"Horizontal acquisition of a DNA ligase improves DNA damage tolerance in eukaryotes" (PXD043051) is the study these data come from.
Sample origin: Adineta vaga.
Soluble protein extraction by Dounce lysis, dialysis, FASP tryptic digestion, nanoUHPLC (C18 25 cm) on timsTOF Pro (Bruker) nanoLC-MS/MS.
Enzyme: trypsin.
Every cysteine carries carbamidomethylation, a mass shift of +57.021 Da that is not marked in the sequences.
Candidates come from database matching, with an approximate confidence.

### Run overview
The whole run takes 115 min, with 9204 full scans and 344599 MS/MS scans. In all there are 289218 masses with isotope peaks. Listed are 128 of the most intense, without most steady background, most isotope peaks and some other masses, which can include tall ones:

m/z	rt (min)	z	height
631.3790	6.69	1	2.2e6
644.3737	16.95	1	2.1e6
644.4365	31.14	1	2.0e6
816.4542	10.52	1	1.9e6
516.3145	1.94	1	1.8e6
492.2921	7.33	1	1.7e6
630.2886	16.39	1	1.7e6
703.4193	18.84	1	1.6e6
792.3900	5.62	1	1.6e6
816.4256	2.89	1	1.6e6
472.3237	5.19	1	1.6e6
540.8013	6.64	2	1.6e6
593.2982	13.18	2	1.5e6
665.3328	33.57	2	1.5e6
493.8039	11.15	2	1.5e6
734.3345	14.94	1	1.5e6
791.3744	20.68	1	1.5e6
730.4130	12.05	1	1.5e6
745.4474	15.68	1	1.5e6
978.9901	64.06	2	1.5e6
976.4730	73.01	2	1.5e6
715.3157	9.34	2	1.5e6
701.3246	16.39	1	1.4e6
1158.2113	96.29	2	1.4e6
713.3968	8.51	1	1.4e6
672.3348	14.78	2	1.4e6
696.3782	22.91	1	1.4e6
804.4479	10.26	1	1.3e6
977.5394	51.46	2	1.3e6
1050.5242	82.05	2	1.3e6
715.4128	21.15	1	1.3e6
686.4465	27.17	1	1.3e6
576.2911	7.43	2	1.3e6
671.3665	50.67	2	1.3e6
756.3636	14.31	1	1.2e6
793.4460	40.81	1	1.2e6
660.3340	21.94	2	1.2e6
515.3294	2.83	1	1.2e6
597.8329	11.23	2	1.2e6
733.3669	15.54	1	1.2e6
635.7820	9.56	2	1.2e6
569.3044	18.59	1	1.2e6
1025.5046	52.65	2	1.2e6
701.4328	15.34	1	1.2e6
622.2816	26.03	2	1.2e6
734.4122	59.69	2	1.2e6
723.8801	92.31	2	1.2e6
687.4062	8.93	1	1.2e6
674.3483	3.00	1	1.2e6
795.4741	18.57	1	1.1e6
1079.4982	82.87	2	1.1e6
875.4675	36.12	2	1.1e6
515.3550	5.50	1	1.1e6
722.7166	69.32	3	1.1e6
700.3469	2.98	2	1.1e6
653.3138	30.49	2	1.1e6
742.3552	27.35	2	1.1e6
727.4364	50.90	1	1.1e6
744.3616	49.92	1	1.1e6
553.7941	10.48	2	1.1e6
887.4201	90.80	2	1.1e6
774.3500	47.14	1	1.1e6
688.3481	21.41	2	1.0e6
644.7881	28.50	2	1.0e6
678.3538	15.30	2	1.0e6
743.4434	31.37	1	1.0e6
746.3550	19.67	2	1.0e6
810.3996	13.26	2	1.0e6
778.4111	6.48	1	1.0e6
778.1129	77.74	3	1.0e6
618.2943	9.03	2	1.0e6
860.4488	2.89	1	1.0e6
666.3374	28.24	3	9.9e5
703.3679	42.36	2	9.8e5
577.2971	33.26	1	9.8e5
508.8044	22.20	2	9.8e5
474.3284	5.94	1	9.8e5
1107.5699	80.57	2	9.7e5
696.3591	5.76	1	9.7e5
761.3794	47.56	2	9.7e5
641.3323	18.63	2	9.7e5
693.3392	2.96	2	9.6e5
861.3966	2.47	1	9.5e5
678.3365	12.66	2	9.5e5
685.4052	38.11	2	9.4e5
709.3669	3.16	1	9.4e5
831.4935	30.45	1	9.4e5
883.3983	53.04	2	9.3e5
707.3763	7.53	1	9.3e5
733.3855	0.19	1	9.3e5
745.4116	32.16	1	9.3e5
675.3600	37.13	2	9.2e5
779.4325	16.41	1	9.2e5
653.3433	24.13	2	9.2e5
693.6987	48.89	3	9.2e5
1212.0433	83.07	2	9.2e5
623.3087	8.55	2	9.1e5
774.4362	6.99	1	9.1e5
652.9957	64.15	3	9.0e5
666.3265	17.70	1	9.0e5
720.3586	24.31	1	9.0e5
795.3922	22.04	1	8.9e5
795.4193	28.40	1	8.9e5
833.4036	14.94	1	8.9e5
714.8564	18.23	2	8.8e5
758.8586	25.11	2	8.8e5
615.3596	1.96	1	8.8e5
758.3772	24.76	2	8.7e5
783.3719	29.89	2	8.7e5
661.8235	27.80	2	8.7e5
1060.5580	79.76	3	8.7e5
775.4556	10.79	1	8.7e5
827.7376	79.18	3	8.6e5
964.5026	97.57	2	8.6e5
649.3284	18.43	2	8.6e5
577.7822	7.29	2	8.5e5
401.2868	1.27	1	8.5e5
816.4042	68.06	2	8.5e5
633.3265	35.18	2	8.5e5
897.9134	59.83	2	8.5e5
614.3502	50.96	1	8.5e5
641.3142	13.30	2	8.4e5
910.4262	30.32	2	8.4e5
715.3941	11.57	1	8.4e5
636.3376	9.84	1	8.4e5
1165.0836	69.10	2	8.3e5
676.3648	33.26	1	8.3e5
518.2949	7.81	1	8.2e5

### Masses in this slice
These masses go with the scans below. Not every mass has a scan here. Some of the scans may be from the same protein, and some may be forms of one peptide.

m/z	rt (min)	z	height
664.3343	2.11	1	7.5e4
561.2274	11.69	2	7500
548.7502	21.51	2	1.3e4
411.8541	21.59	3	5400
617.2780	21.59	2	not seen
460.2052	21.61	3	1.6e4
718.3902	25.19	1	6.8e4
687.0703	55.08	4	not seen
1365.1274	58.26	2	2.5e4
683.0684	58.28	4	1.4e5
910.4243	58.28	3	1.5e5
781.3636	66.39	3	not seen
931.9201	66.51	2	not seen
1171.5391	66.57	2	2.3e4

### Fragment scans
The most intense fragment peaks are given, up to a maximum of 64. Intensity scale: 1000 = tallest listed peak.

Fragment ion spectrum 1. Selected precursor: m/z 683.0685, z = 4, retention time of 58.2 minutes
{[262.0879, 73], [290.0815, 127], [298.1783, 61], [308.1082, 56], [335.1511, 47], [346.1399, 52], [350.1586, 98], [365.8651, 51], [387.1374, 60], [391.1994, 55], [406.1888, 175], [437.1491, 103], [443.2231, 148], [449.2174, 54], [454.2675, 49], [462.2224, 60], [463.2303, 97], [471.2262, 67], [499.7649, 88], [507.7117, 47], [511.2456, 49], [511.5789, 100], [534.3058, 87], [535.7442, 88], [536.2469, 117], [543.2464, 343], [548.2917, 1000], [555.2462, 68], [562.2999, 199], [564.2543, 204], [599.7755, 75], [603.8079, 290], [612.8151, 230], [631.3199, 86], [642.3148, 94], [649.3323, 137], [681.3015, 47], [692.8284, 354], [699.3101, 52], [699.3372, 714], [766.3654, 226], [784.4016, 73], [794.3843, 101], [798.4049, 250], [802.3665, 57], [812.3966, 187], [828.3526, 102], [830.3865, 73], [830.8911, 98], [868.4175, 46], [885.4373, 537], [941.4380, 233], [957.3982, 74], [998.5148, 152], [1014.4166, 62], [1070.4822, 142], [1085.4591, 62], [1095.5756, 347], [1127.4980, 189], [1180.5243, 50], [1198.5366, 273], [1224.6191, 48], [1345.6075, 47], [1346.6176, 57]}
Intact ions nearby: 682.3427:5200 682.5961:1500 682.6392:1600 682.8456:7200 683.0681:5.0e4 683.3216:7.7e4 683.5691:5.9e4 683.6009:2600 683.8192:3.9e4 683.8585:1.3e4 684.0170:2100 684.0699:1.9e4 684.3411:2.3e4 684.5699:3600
Peptide call: LPDHVSYEEGAFCEPLSVGVHACR - firm, 99%
Fragment ions: internal CE-CO = 262.0879 | internal CE = 290.0815 | a3 = 298.1783 | internal FC = 308.1082 | y2 = 335.1511 | y10³⁺ = 365.8651 | internal CEP = 387.1374 | y3 = 406.1888 | internal FCE = 437.1491 | y8²⁺ = 443.2231 | internal PDHV = 449.2174 | internal PLSVG = 454.2675 | y12³⁺ = 462.2224 | b4 = 463.2303 | b8²⁺ = 471.2262 | y9²⁺ = 499.7649 | y13³⁺ = 511.2456 | a5 = 534.3058 | b9²⁺ = 535.7442 | internal PDHVS = 536.2469 | y4 = 543.2464 | y10²⁺ = 548.2917 | b10-H2O²⁺ = 555.2462 | b5 = 562.2999 | b10²⁺ = 564.2543 | b11²⁺ = 599.7755 | y11-H2O²⁺ = 603.8079 | y11²⁺ = 612.8151 | b6-H2O = 631.3199 | y5 = 642.3148 | b6 = 649.3323 | y12²⁺ = 692.8284 | internal PDHVSY = 699.3101 | y6 = 699.3372 | y13²⁺ = 766.3654 | a7 = 784.4016 | b7-H2O = 794.3843 | y7 = 798.4049 | b7 = 812.3966 | y15²⁺ = 830.3865 | y15²⁺ isotope = 830.8911 | y8-NH3 = 868.4175 | y8 = 885.4373 | b8 = 941.4380 | y9 = 998.5148 | b9 = 1070.4822 | y10 = 1095.5756 | b10 = 1127.4980 | b11-H2O = 1180.5243 | b11 = 1198.5366 | y11 = 1224.6191 | b12 = 1345.6075 | b12 isotope = 1346.6176

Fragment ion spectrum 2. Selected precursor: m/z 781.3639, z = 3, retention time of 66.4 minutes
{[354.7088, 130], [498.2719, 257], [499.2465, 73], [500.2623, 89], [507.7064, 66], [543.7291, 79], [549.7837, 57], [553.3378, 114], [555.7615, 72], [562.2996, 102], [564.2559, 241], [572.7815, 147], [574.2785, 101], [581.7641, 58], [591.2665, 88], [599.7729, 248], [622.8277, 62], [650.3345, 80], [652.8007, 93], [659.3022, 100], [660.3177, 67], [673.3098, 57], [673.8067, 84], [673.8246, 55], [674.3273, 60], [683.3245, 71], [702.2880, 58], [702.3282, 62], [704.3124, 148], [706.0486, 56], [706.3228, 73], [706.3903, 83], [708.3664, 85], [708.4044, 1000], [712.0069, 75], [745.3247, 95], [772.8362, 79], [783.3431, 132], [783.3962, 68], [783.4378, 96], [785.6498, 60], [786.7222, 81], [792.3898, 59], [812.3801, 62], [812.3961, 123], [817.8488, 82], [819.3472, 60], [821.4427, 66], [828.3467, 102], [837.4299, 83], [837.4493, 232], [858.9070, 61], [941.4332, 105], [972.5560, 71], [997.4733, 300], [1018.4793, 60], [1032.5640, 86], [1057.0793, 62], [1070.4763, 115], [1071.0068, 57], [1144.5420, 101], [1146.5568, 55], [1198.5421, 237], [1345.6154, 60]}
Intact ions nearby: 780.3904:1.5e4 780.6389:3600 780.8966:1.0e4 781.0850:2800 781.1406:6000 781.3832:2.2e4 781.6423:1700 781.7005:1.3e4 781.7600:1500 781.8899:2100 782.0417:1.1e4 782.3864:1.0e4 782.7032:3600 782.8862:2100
Against scan 1, the neutral mass is about 387.18 Da lighter. The peaks in common include that scan's b5, b7, b8, b9, b10²⁺, b11, b11²⁺ and b12. Moved by the same mass, divided by the ion's charge: scan 1's y8 to 498.2719 (y5 here), y10 to 708.4044 (y7 here), y10²⁺ to 354.7088 (y7²⁺ here), y11 to 837.4493 (y8 here), y12²⁺ to 499.2465 (y9²⁺ here).
Peptide call: LPDHVSYEEGAFCEPLSVGVH - firm, 99%
Fragment ions: y7²⁺ = 354.7088 | y5 = 498.2719 | y9²⁺ = 499.2465 | internal PLSVGV = 553.3378 | b5 = 562.2996 | b10²⁺ = 564.2559 | y10²⁺ = 572.7815 | b11²⁺ = 599.7729 | b12²⁺ = 673.3098 | b12²⁺ isotope = 673.8067 | y7 = 708.4044 | b7 = 812.3961 | b14²⁺ = 817.8488 | y8 = 837.4493 | b8 = 941.4332 | y9 = 997.4733 | b9 = 1070.4763 | y10 = 1144.5420 | b11 = 1198.5421 | b12 = 1345.6154

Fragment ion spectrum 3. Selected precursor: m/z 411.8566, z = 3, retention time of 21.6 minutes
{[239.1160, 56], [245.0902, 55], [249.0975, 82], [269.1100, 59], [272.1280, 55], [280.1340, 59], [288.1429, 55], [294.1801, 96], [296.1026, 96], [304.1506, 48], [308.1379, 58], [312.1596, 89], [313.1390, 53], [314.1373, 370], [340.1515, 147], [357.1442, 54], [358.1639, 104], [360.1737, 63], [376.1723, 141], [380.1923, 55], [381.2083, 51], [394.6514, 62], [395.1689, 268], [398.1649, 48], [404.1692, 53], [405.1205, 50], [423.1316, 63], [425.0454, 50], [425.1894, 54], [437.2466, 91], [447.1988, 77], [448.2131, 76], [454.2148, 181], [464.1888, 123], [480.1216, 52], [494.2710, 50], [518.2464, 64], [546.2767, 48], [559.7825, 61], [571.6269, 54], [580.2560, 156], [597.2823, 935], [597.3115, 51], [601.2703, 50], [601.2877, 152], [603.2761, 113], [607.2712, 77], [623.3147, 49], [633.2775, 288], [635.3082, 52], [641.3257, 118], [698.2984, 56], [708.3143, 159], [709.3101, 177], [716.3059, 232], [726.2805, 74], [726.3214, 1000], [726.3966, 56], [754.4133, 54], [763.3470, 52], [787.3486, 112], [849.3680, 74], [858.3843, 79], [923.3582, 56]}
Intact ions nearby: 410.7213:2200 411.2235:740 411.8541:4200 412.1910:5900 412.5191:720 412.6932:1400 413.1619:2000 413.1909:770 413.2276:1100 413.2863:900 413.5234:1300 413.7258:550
Peptide call: HTHAADFCFK - firm, 99%
Fragment ions: b2 = 239.1160 | y2 = 294.1801 | b6-H2O²⁺ = 308.1379 | b3-H2O = 358.1639 | b3 = 376.1723 | internal HAAD = 395.1689 | y3 = 454.2148 | b5 = 518.2464 | y4 = 601.2877 | b6 = 633.2775 | y5-H2O = 698.2984 | y5 = 716.3059 | y6 = 787.3486 | y7 = 858.3843

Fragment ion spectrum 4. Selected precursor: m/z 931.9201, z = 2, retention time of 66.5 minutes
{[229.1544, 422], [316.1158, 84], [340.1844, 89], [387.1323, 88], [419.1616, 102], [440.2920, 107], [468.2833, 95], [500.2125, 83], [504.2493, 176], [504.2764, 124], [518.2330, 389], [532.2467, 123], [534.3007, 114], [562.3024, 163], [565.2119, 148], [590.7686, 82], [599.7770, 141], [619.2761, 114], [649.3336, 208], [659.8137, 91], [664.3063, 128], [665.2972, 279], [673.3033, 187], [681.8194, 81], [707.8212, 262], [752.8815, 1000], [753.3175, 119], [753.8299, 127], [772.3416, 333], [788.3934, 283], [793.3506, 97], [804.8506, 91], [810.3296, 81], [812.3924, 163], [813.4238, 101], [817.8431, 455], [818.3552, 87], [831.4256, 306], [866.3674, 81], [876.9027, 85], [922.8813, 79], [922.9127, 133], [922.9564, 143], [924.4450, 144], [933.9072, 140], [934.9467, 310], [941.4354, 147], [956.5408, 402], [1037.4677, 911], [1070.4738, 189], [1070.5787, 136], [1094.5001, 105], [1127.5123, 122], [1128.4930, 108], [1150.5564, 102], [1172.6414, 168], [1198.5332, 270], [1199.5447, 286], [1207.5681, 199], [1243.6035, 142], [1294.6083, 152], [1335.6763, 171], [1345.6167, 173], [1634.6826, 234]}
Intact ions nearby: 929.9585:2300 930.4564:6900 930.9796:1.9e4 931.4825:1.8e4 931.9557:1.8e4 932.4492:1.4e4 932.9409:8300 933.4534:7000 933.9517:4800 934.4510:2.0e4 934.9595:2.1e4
Relative to scan 2, this peptide measures about 479.24 Da lighter. The peaks in common include scan 2's b7, b8, b9, b11, b11²⁺, b12, b12²⁺ and b14²⁺. Shifted by that mass: that scan's y7 to 229.1544 (y2 here), y9 to 518.2330 (y4 here), y10 to 665.2972 (y5 here).
Peptide call: LPDHVSYEEGAFCEPL - firm, 99%
Fragment ions: y2 = 229.1544 | internal EEG = 316.1158 | y3-H2O = 340.1844 | internal CEP = 387.1323 | y4-H2O = 500.2125 | y4 = 518.2330 | a5 = 534.3007 | b5 = 562.3024 | b11-H2O²⁺ = 590.7686 | b11²⁺ = 599.7770 | b6 = 649.3336 | b12-H2O²⁺ = 664.3063 | y5 = 665.2972 | b12²⁺ = 673.3033 | b13²⁺ = 753.3175 | y7 = 793.3506 | b7 = 812.3924 | b14²⁺ = 817.8431 | b15²⁺ = 866.3674 | prec-H2O²⁺ = 922.9127 | b8 = 941.4354 | b9 = 1070.4738 | b10 = 1127.5123 | b11 = 1198.5332 | b11 isotope = 1199.5447 | b12 = 1345.6167 | b14 = 1634.6826

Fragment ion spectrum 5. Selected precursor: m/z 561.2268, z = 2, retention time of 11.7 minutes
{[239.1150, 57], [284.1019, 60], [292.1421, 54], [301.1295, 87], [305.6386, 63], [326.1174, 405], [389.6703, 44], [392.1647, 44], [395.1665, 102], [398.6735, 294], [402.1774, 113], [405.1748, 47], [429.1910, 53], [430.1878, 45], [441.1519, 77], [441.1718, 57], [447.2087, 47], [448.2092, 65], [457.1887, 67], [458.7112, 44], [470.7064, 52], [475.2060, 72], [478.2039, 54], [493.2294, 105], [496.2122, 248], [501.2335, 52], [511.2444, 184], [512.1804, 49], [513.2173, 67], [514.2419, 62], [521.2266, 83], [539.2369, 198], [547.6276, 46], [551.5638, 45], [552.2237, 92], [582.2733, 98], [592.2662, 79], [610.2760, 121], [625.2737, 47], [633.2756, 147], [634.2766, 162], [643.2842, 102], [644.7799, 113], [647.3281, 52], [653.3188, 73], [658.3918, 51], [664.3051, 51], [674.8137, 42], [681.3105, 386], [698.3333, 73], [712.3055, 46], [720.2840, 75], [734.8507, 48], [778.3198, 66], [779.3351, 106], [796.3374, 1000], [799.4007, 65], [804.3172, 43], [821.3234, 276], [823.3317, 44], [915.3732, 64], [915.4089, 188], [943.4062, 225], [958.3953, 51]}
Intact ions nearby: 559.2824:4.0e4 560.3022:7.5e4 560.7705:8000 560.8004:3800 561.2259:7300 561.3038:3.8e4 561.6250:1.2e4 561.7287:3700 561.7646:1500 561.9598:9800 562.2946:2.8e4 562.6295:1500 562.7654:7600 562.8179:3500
Peptide call: YHTHAADFC - firm, 99%
Fragment ions: internal HT = 239.1150 | b2 = 301.1295 | b5²⁺ = 305.6386 | y2 = 326.1174 | b7-H2O²⁺ = 389.6703 | internal HAAD = 395.1665 | b7²⁺ = 398.6735 | b3 = 402.1774 | internal AADF = 405.1748 | internal HTHA = 447.2087 | a4 = 511.2444 | y4 = 512.1804 | b4-H2O = 521.2266 | b4 = 539.2369 | prec-H2O²⁺ = 552.2237 | b5-H2O = 592.2662 | b5 = 610.2760 | a6 = 653.3188 | b6 = 681.3105 | y6 = 720.2840 | b7-H2O = 778.3198 | b7 = 796.3374 | y7 = 821.3234 | a8 = 915.4089 | b8 = 943.4062 | y8 = 958.3953

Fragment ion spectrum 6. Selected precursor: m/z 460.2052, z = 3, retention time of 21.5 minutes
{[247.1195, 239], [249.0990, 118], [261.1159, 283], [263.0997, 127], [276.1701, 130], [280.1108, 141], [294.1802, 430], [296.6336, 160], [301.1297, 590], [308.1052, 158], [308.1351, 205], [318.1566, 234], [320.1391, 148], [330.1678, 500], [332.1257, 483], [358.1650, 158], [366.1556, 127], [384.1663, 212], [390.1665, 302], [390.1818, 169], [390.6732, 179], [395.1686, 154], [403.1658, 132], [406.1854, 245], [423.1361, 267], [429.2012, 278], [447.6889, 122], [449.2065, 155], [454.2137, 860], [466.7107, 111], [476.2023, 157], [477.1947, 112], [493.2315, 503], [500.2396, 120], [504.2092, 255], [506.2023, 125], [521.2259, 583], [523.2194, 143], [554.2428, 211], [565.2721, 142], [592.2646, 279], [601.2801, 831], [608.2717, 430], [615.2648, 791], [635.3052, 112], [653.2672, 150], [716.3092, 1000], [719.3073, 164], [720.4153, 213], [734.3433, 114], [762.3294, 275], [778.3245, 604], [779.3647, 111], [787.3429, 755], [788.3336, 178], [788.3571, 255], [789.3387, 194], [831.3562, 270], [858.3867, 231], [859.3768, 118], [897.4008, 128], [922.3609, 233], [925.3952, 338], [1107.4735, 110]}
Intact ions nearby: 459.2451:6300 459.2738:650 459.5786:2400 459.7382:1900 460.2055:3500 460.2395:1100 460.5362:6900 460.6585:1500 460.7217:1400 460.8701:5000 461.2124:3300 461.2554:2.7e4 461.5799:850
Compared with scan 3, this peptide measures about 145.05 Da heavier. The two peak together, so the shorter may have broken off the longer in the ion source. The peaks in common include that scan's y2, y3, y4, y5, y6 and y7. Moved by the same mass: scan 3's b2 to 384.1663 (b3 here), b3 to 521.2259 (b4 here), b6 to 778.3245 (b7 here).
Peptide call: YHT[Dehydrated]HAADFCFK - good, 90%
Fragment ions: b4²⁺ = 261.1159 | y2-H2O = 276.1701 | internal FC-CO = 280.1108 | y2 = 294.1802 | b5²⁺ = 296.6336 | b2 = 301.1297 | internal FC = 308.1052 | internal HT[Dehydrated]H = 358.1650 | b3-H2O = 366.1556 | b3 = 384.1663 | internal HAAD = 395.1686 | internal DFC = 423.1361 | internal HT[Dehydrated]HA = 429.2012 | y3 = 454.2137 | a4 = 493.2315 | b4 = 521.2259 | b5 = 592.2646 | y4 = 601.2801 | y10²⁺ = 608.2717 | y5 = 716.3092 | b7 = 778.3245 | y6 = 787.3429 | y7 = 858.3867 | a8 = 897.4008 | b8 = 925.3952

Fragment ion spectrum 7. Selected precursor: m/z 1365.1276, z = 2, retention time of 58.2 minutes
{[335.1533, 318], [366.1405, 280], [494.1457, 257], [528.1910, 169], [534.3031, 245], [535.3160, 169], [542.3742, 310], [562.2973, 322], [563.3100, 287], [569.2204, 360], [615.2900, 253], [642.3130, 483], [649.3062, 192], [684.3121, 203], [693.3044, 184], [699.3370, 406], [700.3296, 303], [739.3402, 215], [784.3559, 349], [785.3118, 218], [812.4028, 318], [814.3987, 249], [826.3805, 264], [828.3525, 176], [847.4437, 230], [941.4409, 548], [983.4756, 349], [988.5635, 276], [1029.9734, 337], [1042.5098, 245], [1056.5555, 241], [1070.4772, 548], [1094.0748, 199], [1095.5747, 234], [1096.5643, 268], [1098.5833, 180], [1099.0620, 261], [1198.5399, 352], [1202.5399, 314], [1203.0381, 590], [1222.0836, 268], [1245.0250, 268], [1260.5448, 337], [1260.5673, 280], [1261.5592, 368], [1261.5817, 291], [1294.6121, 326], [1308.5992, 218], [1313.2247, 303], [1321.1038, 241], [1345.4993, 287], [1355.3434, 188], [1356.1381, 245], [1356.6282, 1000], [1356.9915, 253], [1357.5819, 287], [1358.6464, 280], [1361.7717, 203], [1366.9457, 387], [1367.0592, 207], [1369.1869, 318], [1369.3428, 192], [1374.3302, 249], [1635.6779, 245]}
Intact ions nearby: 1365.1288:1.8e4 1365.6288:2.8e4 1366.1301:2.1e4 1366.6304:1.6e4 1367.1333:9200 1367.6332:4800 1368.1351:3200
Same neutral mass as scan 1, at another charge and at about the same time. The peaks in common include that scan's b7, b8, b9, b11, y2, y5, y6 and y10.
Peptide call: LPDHVSYEEGAFCEPLSVGVHACR - good, 90%
Fragment ions: y2 = 335.1533 | a5 = 534.3031 | b5 = 562.2973 | y5 = 642.3130 | y12-NH3²⁺ = 684.3121 | y6 = 699.3370 | b7 = 812.4028 | b8 = 941.4409 | b9 = 1070.4772 | y10 = 1095.5747 | b11 = 1198.5399 | y21²⁺ = 1202.5399 | y21²⁺ isotope = 1203.0381 | y23²⁺ = 1308.5992 | prec-H2O²⁺ = 1356.1381 | prec-NH3²⁺ = 1356.6282

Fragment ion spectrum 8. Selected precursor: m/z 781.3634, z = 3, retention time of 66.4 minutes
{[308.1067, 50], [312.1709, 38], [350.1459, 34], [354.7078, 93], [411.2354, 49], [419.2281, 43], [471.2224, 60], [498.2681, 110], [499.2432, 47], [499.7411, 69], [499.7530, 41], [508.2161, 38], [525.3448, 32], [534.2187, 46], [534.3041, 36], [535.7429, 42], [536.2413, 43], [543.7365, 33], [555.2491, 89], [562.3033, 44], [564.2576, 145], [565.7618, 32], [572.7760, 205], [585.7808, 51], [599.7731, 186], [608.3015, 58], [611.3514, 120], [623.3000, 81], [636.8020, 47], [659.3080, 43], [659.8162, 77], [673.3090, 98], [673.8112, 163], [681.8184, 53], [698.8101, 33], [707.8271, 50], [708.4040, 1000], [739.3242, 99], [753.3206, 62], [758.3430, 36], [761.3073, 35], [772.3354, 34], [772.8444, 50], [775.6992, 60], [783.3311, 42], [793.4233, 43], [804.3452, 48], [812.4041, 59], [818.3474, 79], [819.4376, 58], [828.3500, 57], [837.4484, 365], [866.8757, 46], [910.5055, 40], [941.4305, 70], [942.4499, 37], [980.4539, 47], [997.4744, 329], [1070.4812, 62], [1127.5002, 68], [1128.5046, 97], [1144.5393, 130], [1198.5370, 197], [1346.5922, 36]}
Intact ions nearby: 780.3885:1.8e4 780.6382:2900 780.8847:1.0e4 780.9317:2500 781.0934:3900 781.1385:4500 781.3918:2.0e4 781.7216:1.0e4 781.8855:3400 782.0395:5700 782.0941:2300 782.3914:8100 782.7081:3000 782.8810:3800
Same precursor as scan 2 and at about the same time. The peaks in common include that scan's y5, y7, y7²⁺, y8, y9, y9²⁺, y10 and y10²⁺.
Peptide call: LPDHVSYEEGAFCEPLSVGVH - firm, 99%
Fragment ions: internal FC = 308.1067 | y3 = 312.1709 | internal PDH = 350.1459 | y7²⁺ = 354.7078 | y4 = 411.2354 | y8²⁺ = 419.2281 | b8²⁺ = 471.2224 | y5 = 498.2681 | y9²⁺ = 499.2432 | a5 = 534.3041 | b9²⁺ = 535.7429 | b9²⁺ isotope = 536.2413 | b10-H2O²⁺ = 555.2491 | b5 = 562.3033 | b10²⁺ = 564.2576 | y10²⁺ = 572.7760 | b11²⁺ = 599.7731 | y11²⁺ = 608.3015 | y6 = 611.3514 | y12²⁺ = 636.8020 | b12²⁺ = 673.3090 | y7 = 708.4040 | b13²⁺ = 753.3206 | b7 = 812.4041 | y8-H2O = 819.4376 | y8 = 837.4484 | b8 = 941.4305 | y9 = 997.4744 | b9 = 1070.4812 | b10 = 1127.5002 | y10 = 1144.5393 | b11 = 1198.5370

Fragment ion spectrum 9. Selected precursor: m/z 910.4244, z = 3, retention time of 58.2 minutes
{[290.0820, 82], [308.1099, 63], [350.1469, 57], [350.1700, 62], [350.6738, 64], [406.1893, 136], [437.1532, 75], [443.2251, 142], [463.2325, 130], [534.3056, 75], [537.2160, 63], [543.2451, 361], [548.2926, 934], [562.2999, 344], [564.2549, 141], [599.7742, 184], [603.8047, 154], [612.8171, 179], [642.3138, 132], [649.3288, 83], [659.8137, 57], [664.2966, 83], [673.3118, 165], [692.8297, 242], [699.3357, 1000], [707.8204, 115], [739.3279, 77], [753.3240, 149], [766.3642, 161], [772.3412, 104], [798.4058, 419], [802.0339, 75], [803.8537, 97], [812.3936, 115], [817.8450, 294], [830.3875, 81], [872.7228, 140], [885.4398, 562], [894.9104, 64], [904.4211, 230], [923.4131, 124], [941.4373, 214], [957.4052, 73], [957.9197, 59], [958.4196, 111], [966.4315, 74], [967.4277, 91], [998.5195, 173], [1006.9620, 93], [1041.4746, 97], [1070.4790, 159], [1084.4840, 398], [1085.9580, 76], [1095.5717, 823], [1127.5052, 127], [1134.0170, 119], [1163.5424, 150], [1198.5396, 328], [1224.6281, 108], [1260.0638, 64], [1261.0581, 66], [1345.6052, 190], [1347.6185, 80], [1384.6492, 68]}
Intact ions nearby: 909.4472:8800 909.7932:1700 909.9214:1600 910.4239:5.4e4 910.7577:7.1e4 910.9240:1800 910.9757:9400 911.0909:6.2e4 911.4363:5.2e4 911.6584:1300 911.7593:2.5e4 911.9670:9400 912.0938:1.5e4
Same neutral mass as scan 1, at another charge and at about the same time. Shared peaks include scan 1's y9, y10, y10²⁺, y11, y11²⁺, y12²⁺, y13²⁺ and y15²⁺.
Peptide call: LPDHVSYEEGAFCEPLSVGVHACR - firm, 99%
Fragment ions: internal CE = 290.0820 | internal FC = 308.1099 | internal PDH = 350.1469 | y6²⁺ = 350.1700 | y3 = 406.1893 | internal FCE = 437.1532 | y8²⁺ = 443.2251 | b4 = 463.2325 | a5 = 534.3056 | y4 = 543.2451 | y10²⁺ = 548.2926 | b5 = 562.2999 | b10²⁺ = 564.2549 | b11²⁺ = 599.7742 | y11-H2O²⁺ = 603.8047 | y11²⁺ = 612.8171 | y5 = 642.3138 | b6 = 649.3288 | b12-H2O²⁺ = 664.2966 | b12²⁺ = 673.3118 | y12²⁺ = 692.8297 | y6 = 699.3357 | b13²⁺ = 753.3240 | y13²⁺ = 766.3642 | y7 = 798.4058 | y21³⁺ = 802.0339 | b7 = 812.3936 | b14²⁺ = 817.8450 | y15²⁺ = 830.3875 | y23³⁺ = 872.7228 | y8 = 885.4398 | y16²⁺ = 894.9104 | prec-H2O³⁺ = 904.4211 | b8 = 941.4373 | b17²⁺ = 966.4315 | y9 = 998.5195 | b18-H2O²⁺ = 1006.9620 | b9 = 1070.4790 | y19²⁺ = 1084.4840 | y10 = 1095.5717 | b10 = 1127.5052 | y20²⁺ = 1134.0170 | b11 = 1198.5396 | y11 = 1224.6281 | y22²⁺ = 1260.0638 | b12 = 1345.6052 | y12 = 1384.6492

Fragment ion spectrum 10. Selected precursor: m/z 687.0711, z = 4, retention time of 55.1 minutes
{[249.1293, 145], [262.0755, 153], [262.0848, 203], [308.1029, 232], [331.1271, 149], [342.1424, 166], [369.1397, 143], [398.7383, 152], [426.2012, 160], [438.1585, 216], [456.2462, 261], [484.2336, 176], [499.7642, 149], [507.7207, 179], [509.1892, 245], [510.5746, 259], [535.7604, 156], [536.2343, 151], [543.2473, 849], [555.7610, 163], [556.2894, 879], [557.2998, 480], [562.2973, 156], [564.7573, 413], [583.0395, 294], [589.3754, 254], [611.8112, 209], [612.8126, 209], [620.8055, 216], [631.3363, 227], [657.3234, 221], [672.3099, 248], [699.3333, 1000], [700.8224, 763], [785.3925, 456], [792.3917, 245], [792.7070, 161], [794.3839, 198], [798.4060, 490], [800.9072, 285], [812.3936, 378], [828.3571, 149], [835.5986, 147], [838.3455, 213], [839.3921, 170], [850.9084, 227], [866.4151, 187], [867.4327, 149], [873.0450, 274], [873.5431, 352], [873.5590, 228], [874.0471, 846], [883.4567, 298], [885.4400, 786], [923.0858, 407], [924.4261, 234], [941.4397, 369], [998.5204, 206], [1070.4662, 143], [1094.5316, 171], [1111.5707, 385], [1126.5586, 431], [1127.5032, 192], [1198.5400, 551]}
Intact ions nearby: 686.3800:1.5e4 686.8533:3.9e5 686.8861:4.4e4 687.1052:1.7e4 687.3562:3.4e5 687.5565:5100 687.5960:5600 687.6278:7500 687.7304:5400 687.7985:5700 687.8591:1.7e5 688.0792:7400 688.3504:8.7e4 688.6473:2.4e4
Compared with scan 9, this peptide measures about 16.00 Da heavier. The peaks in common include that scan's b8, b10, b11, y4, y6, y7, y8 and y9. Moved by the same mass, divided by the ion's charge: scan 9's y10 to 1111.5707, y10²⁺ to 556.2894, y11²⁺ to 620.8055, y12²⁺ to 700.8224.
Peptide call: LPDHVSYEEGAFCEP[Oxidation]LSVGVHACR - good, 90%
Fragment ions: y9²⁺ = 499.7642 | internal SYEE = 509.1892 | y4 = 543.2473 | y10²⁺ = 556.2894 | b5 = 562.2973 | y11-H2O²⁺ = 611.8112 | y11²⁺ = 620.8055 | y6 = 699.3333 | y12²⁺ = 700.8224 | b7-H2O = 794.3839 | y7 = 798.4060 | b7 = 812.3936 | y8-H2O = 867.4327 | y8 = 885.4400 | b8 = 941.4397 | y9 = 998.5204 | y10-NH3 = 1094.5316 | y10 = 1111.5707 | b10 = 1127.5032 | b11 = 1198.5400

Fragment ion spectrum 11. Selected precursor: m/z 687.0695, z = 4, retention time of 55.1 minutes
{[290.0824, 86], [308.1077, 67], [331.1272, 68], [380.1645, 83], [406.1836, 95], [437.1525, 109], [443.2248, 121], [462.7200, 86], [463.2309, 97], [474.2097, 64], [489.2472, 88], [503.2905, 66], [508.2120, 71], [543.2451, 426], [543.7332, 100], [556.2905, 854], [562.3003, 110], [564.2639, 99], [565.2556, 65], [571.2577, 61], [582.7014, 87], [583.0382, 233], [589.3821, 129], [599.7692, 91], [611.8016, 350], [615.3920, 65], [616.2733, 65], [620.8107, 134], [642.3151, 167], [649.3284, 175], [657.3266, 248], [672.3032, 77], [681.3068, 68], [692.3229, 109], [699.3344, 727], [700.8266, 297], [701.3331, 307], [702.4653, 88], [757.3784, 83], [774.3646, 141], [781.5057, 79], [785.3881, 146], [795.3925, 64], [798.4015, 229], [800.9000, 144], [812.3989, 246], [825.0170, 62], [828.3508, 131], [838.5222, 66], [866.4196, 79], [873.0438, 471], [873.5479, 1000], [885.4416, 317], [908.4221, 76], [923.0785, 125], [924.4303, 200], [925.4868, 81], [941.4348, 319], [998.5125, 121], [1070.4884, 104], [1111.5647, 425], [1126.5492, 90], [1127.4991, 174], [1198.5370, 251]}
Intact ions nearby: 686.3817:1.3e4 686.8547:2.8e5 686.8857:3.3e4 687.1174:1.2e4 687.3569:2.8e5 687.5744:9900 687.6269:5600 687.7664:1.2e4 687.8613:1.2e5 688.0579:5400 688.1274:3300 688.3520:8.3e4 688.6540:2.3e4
Same precursor as scan 10 and at about the same time. Shared peaks include scan 10's y6, y7, y8, y9, y10, y10²⁺, y11²⁺ and y12²⁺.
Peptide call: LPDHVSYEEGAFCEP[Oxidation]LSVGVHACR - good, 90%
Fragment ions: internal CE = 290.0824 | internal FC = 308.1077 | y3 = 406.1836 | internal FCE = 437.1525 | y8²⁺ = 443.2248 | b4 = 463.2309 | y4 = 543.2451 | y10²⁺ = 556.2905 | b5 = 562.3003 | b10²⁺ = 564.2639 | b11²⁺ = 599.7692 | y11-H2O²⁺ = 611.8016 | y11²⁺ = 620.8107 | y5 = 642.3151 | b6 = 649.3284 | y12-NH3²⁺ = 692.3229 | y6 = 699.3344 | y12²⁺ = 700.8266 | y12²⁺ isotope = 701.3331 | y13²⁺ = 774.3646 | y7 = 798.4015 | b7 = 812.3989 | y8 = 885.4416 | b8 = 941.4348 | y9 = 998.5125 | b9 = 1070.4884 | y10 = 1111.5647 | b10 = 1127.4991 | b11 = 1198.5370

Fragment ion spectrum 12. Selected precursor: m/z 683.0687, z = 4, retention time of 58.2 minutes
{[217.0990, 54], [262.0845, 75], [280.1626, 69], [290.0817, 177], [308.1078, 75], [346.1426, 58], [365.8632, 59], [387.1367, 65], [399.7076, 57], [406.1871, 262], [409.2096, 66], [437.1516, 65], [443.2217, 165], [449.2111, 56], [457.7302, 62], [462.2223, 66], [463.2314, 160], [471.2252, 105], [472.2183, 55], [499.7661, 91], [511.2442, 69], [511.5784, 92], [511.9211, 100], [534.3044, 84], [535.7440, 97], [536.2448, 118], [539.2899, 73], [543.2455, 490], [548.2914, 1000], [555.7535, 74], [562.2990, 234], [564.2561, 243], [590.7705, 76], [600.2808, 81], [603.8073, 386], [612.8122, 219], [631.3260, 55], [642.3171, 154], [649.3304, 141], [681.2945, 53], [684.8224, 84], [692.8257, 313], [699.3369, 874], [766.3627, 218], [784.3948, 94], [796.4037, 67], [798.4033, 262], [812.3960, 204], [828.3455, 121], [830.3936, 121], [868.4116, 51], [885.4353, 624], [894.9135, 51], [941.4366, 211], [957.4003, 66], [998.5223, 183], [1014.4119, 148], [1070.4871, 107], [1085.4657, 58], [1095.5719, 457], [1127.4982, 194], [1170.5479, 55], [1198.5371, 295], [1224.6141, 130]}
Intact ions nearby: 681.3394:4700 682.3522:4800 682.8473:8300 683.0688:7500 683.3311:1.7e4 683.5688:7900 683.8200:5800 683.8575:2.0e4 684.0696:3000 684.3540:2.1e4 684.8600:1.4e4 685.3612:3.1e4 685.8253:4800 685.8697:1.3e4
The same precursor as scan 1 and at about the same time. Shared peaks include that scan's y10³⁺, y11, y11²⁺, y12²⁺, y12³⁺, y13²⁺, y13³⁺ and y15²⁺.
Peptide call: LPDHVSYEEGAFCEPLSVGVHACR - firm, 99%
Fragment ions: internal CE-CO = 262.0845 | internal CE = 290.0817 | internal FC = 308.1078 | y10³⁺ = 365.8632 | internal CEP = 387.1367 | y7²⁺ = 399.7076 | y3 = 406.1871 | internal FCE = 437.1516 | y8²⁺ = 443.2217 | y12³⁺ = 462.2223 | b4 = 463.2314 | b8²⁺ = 471.2252 | y9²⁺ = 499.7661 | y13³⁺ = 511.2442 | y13³⁺ isotope = 511.5784 | a5 = 534.3044 | b9²⁺ = 535.7440 | internal PDHVS = 536.2448 | y10-H2O²⁺ = 539.2899 | y4 = 543.2455 | y10²⁺ = 548.2914 | b5 = 562.2990 | b10²⁺ = 564.2561 | b11-H2O²⁺ = 590.7705 | y11-H2O²⁺ = 603.8073 | y11²⁺ = 612.8122 | b6-H2O = 631.3260 | y5 = 642.3171 | b6 = 649.3304 | y12²⁺ = 692.8257 | y6 = 699.3369 | y13²⁺ = 766.3627 | a7 = 784.3948 | y7 = 798.4033 | b7 = 812.3960 | y15²⁺ = 830.3936 | y8-NH3 = 868.4116 | y8 = 885.4353 | y16²⁺ = 894.9135 | b8 = 941.4366 | y9 = 998.5223 | b9 = 1070.4871 | y10 = 1095.5719 | b10 = 1127.4982 | a11 = 1170.5479 | b11 = 1198.5371 | y11 = 1224.6141

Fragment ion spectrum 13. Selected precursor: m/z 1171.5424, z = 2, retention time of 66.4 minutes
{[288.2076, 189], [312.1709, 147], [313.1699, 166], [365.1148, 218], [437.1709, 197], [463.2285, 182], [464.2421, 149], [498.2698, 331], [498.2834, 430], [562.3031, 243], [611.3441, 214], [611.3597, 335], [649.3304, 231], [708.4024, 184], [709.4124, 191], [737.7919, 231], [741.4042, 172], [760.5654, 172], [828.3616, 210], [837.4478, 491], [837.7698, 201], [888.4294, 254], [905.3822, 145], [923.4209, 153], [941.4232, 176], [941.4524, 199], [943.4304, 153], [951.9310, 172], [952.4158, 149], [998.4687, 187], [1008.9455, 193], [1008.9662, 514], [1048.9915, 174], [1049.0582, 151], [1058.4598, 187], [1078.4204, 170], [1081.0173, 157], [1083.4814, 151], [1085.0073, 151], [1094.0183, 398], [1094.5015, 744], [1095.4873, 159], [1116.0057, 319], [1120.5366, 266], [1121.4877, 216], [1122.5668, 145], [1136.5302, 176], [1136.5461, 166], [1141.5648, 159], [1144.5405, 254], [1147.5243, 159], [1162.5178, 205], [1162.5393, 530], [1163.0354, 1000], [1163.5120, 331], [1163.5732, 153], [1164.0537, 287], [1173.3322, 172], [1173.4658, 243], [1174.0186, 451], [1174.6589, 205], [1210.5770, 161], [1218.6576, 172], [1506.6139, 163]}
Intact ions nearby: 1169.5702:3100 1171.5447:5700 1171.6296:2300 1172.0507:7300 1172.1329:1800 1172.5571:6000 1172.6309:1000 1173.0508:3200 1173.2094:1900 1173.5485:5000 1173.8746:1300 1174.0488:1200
The same neutral mass as scan 2, at another charge and at about the same time. The peaks in common include scan 2's b5, b8, y5, y7, y8 and y10.
Peptide call: LPDHVSYEEGAFCEPLSVGVH - firm, 99%
Fragment ions: y3 = 312.1709 | b4 = 463.2285 | y5 = 498.2698 | b5 = 562.3031 | y6 = 611.3441 | b6 = 649.3304 | y7 = 708.4024 | y8 = 837.4478 | b8-H2O = 923.4209 | b8 = 941.4232 | y18²⁺ = 1008.9662 | b20-H2O²⁺ = 1085.0073 | b20²⁺ = 1094.0183 | y10 = 1144.5405 | prec-H2O²⁺ = 1162.5393 | prec-NH3²⁺ = 1163.0354

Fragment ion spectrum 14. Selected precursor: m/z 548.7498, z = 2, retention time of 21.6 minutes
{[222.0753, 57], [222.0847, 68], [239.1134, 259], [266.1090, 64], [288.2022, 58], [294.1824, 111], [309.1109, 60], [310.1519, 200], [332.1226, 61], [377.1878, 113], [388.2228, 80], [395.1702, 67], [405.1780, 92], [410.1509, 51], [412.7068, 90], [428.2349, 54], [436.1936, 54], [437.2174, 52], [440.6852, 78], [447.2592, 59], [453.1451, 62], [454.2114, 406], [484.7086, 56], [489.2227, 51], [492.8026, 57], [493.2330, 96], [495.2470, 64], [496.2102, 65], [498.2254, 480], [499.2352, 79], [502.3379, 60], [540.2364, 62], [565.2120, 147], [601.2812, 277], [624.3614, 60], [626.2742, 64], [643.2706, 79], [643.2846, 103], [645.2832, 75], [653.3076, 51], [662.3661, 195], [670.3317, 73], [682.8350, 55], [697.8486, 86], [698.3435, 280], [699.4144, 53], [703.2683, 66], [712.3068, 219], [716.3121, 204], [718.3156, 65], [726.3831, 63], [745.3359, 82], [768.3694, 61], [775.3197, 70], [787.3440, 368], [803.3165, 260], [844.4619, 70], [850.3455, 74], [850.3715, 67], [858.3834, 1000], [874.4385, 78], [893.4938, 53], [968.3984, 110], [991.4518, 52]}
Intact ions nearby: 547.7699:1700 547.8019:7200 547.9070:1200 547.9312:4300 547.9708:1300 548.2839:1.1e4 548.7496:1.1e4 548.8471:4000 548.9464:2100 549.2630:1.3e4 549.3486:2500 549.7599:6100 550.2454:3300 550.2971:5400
Against scan 3, this peptide measures about 137.06 Da lighter. Recurring here: scan 3's y2, y3, y4, y5, y6 and y7. Shifted by that mass: scan 3's b3 to 239.1134 (b2 here), b6 to 496.2102 (b5 here).
Peptide call: THAADFCFK - firm, 99%
Fragment ions: b2 = 239.1134 | y2 = 294.1824 | b3 = 310.1519 | internal HAAD = 395.1702 | internal AADF = 405.1780 | y3 = 454.2114 | y8-H2O²⁺ = 489.2227 | b5 = 496.2102 | y8²⁺ = 498.2254 | prec-NH3²⁺ = 540.2364 | y4 = 601.2812 | b6 = 643.2846 | y5 = 716.3121 | a7 = 775.3197 | y6 = 787.3440 | b7 = 803.3165 | y7 = 858.3834

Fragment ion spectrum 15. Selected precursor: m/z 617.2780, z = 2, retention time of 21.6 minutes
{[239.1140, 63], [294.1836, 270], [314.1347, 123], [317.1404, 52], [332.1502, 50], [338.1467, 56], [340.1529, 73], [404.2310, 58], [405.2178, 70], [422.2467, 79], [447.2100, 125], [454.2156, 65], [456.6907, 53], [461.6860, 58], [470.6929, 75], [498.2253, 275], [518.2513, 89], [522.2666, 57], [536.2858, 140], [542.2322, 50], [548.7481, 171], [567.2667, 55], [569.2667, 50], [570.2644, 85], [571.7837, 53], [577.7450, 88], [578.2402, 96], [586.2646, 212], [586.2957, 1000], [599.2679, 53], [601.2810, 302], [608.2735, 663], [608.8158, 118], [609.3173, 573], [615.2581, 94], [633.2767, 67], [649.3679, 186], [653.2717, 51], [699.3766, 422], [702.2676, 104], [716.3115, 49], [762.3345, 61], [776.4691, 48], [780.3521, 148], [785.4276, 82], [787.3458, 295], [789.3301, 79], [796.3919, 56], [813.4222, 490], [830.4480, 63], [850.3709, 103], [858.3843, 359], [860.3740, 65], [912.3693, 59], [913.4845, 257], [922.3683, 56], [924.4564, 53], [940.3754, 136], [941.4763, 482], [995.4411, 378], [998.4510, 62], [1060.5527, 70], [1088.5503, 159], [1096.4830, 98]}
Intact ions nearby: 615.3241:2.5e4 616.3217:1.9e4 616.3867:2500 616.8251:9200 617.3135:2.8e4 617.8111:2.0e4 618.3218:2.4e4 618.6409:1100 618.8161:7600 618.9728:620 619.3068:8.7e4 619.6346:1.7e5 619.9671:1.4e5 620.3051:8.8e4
The same neutral mass as scan 3, at another charge and at about the same time. The peaks in common include scan 3's b5, b6, y2, y3, y4, y5, y6 and y7.
Peptide call: HTHAADFCFK - firm, 99%
Fragment ions: b2 = 239.1140 | y2 = 294.1836 | b6²⁺ = 317.1404 | b4 = 447.2100 | y3 = 454.2156 | b8-H2O²⁺ = 461.6860 | b8²⁺ = 470.6929 | y8²⁺ = 498.2253 | b5 = 518.2513 | y9²⁺ = 548.7481 | y4 = 601.2810 | prec-H2O²⁺ = 608.2735 | b6-H2O = 615.2581 | b6 = 633.2767 | y5 = 716.3115 | b7-H2O = 762.3345 | b7 = 780.3521 | y6 = 787.3458 | y7 = 858.3843 | b8-H2O = 922.3683 | b8 = 940.3754 | y8 = 995.4411 | y9 = 1096.4830

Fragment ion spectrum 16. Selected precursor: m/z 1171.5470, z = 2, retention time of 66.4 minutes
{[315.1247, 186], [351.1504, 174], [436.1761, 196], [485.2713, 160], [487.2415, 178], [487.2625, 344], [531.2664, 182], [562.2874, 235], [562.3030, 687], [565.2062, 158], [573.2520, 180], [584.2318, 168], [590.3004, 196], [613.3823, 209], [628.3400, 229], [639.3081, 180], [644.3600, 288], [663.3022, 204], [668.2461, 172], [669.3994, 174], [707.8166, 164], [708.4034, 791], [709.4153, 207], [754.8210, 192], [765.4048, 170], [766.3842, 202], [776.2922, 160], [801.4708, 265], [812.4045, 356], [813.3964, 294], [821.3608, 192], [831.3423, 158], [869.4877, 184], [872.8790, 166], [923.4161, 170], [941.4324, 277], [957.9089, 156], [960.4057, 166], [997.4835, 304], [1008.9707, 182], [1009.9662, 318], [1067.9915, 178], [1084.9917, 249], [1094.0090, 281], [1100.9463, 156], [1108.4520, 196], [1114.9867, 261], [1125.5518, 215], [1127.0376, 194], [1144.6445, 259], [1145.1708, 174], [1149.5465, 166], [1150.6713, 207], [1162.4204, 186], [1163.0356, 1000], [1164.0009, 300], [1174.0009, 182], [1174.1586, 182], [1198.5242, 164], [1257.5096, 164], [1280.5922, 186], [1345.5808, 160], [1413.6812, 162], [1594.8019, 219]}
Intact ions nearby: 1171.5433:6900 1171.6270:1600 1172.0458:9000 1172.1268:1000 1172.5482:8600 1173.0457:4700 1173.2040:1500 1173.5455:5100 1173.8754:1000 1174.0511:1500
The same precursor as scan 13 and at about the same time. Recurring here: scan 13's b5, b8, b20²⁺, y7 and y18²⁺.
Peptide call: LPDHVSYEEGAFCEPLSVGVH - tentative, 60%
Fragment ions: b5 = 562.3030 | y7 = 708.4034 | b7 = 812.4045 | b8-H2O = 923.4161 | b8 = 941.4324 | y9 = 997.4835 | y18²⁺ = 1008.9707 | b20-H2O²⁺ = 1084.9917 | b20²⁺ = 1094.0090 | y20²⁺ = 1114.9867 | prec-NH3²⁺ = 1163.0356 | b11 = 1198.5242 | b12 = 1345.5808

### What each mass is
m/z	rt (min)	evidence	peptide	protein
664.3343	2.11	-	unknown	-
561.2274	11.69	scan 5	YHTHAADFC	Sorbitol dehydrogenase (A0A813SS01)
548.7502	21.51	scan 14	THAADFCFK	Sorbitol dehydrogenase (A0A813SS01)
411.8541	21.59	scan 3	HTHAADFCFK	Sorbitol dehydrogenase (A0A813SS01)
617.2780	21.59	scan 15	HTHAADFCFK	Sorbitol dehydrogenase (A0A813SS01)
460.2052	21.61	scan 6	YHT[Dehydrated]HAADFCFK	Sorbitol dehydrogenase (A0A813SS01)
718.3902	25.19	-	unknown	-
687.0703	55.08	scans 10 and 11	LPDHVSYEEGAFCEP[Oxidation]LSVGVHACR	Sorbitol dehydrogenase (A0A813SS01)
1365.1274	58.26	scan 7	LPDHVSYEEGAFCEPLSVGVHACR	Sorbitol dehydrogenase (A0A813SS01)
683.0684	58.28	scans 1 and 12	LPDHVSYEEGAFCEPLSVGVHACR	Sorbitol dehydrogenase (A0A813SS01)
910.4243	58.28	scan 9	LPDHVSYEEGAFCEPLSVGVHACR	Sorbitol dehydrogenase (A0A813SS01)
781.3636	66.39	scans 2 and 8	LPDHVSYEEGAFCEPLSVGVH	Sorbitol dehydrogenase (A0A813SS01)
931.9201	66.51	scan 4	LPDHVSYEEGAFCEPL	Sorbitol dehydrogenase (A0A813SS01)
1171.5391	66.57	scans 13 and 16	LPDHVSYEEGAFCEPLSVGVH	Sorbitol dehydrogenase (A0A813SS01)

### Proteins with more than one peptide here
- Scans 1, 2, 3, 4, 5, 6, 7, 8, 9, 10, 11, 12, 13, 14 and 15: 7 peptides of Sorbitol dehydrogenase (BJG266_LOCUS5958, A0A813SS01, Adineta steineri). These scans cover residues 131-165 of its 354 residues. Scan 16 may belong here too.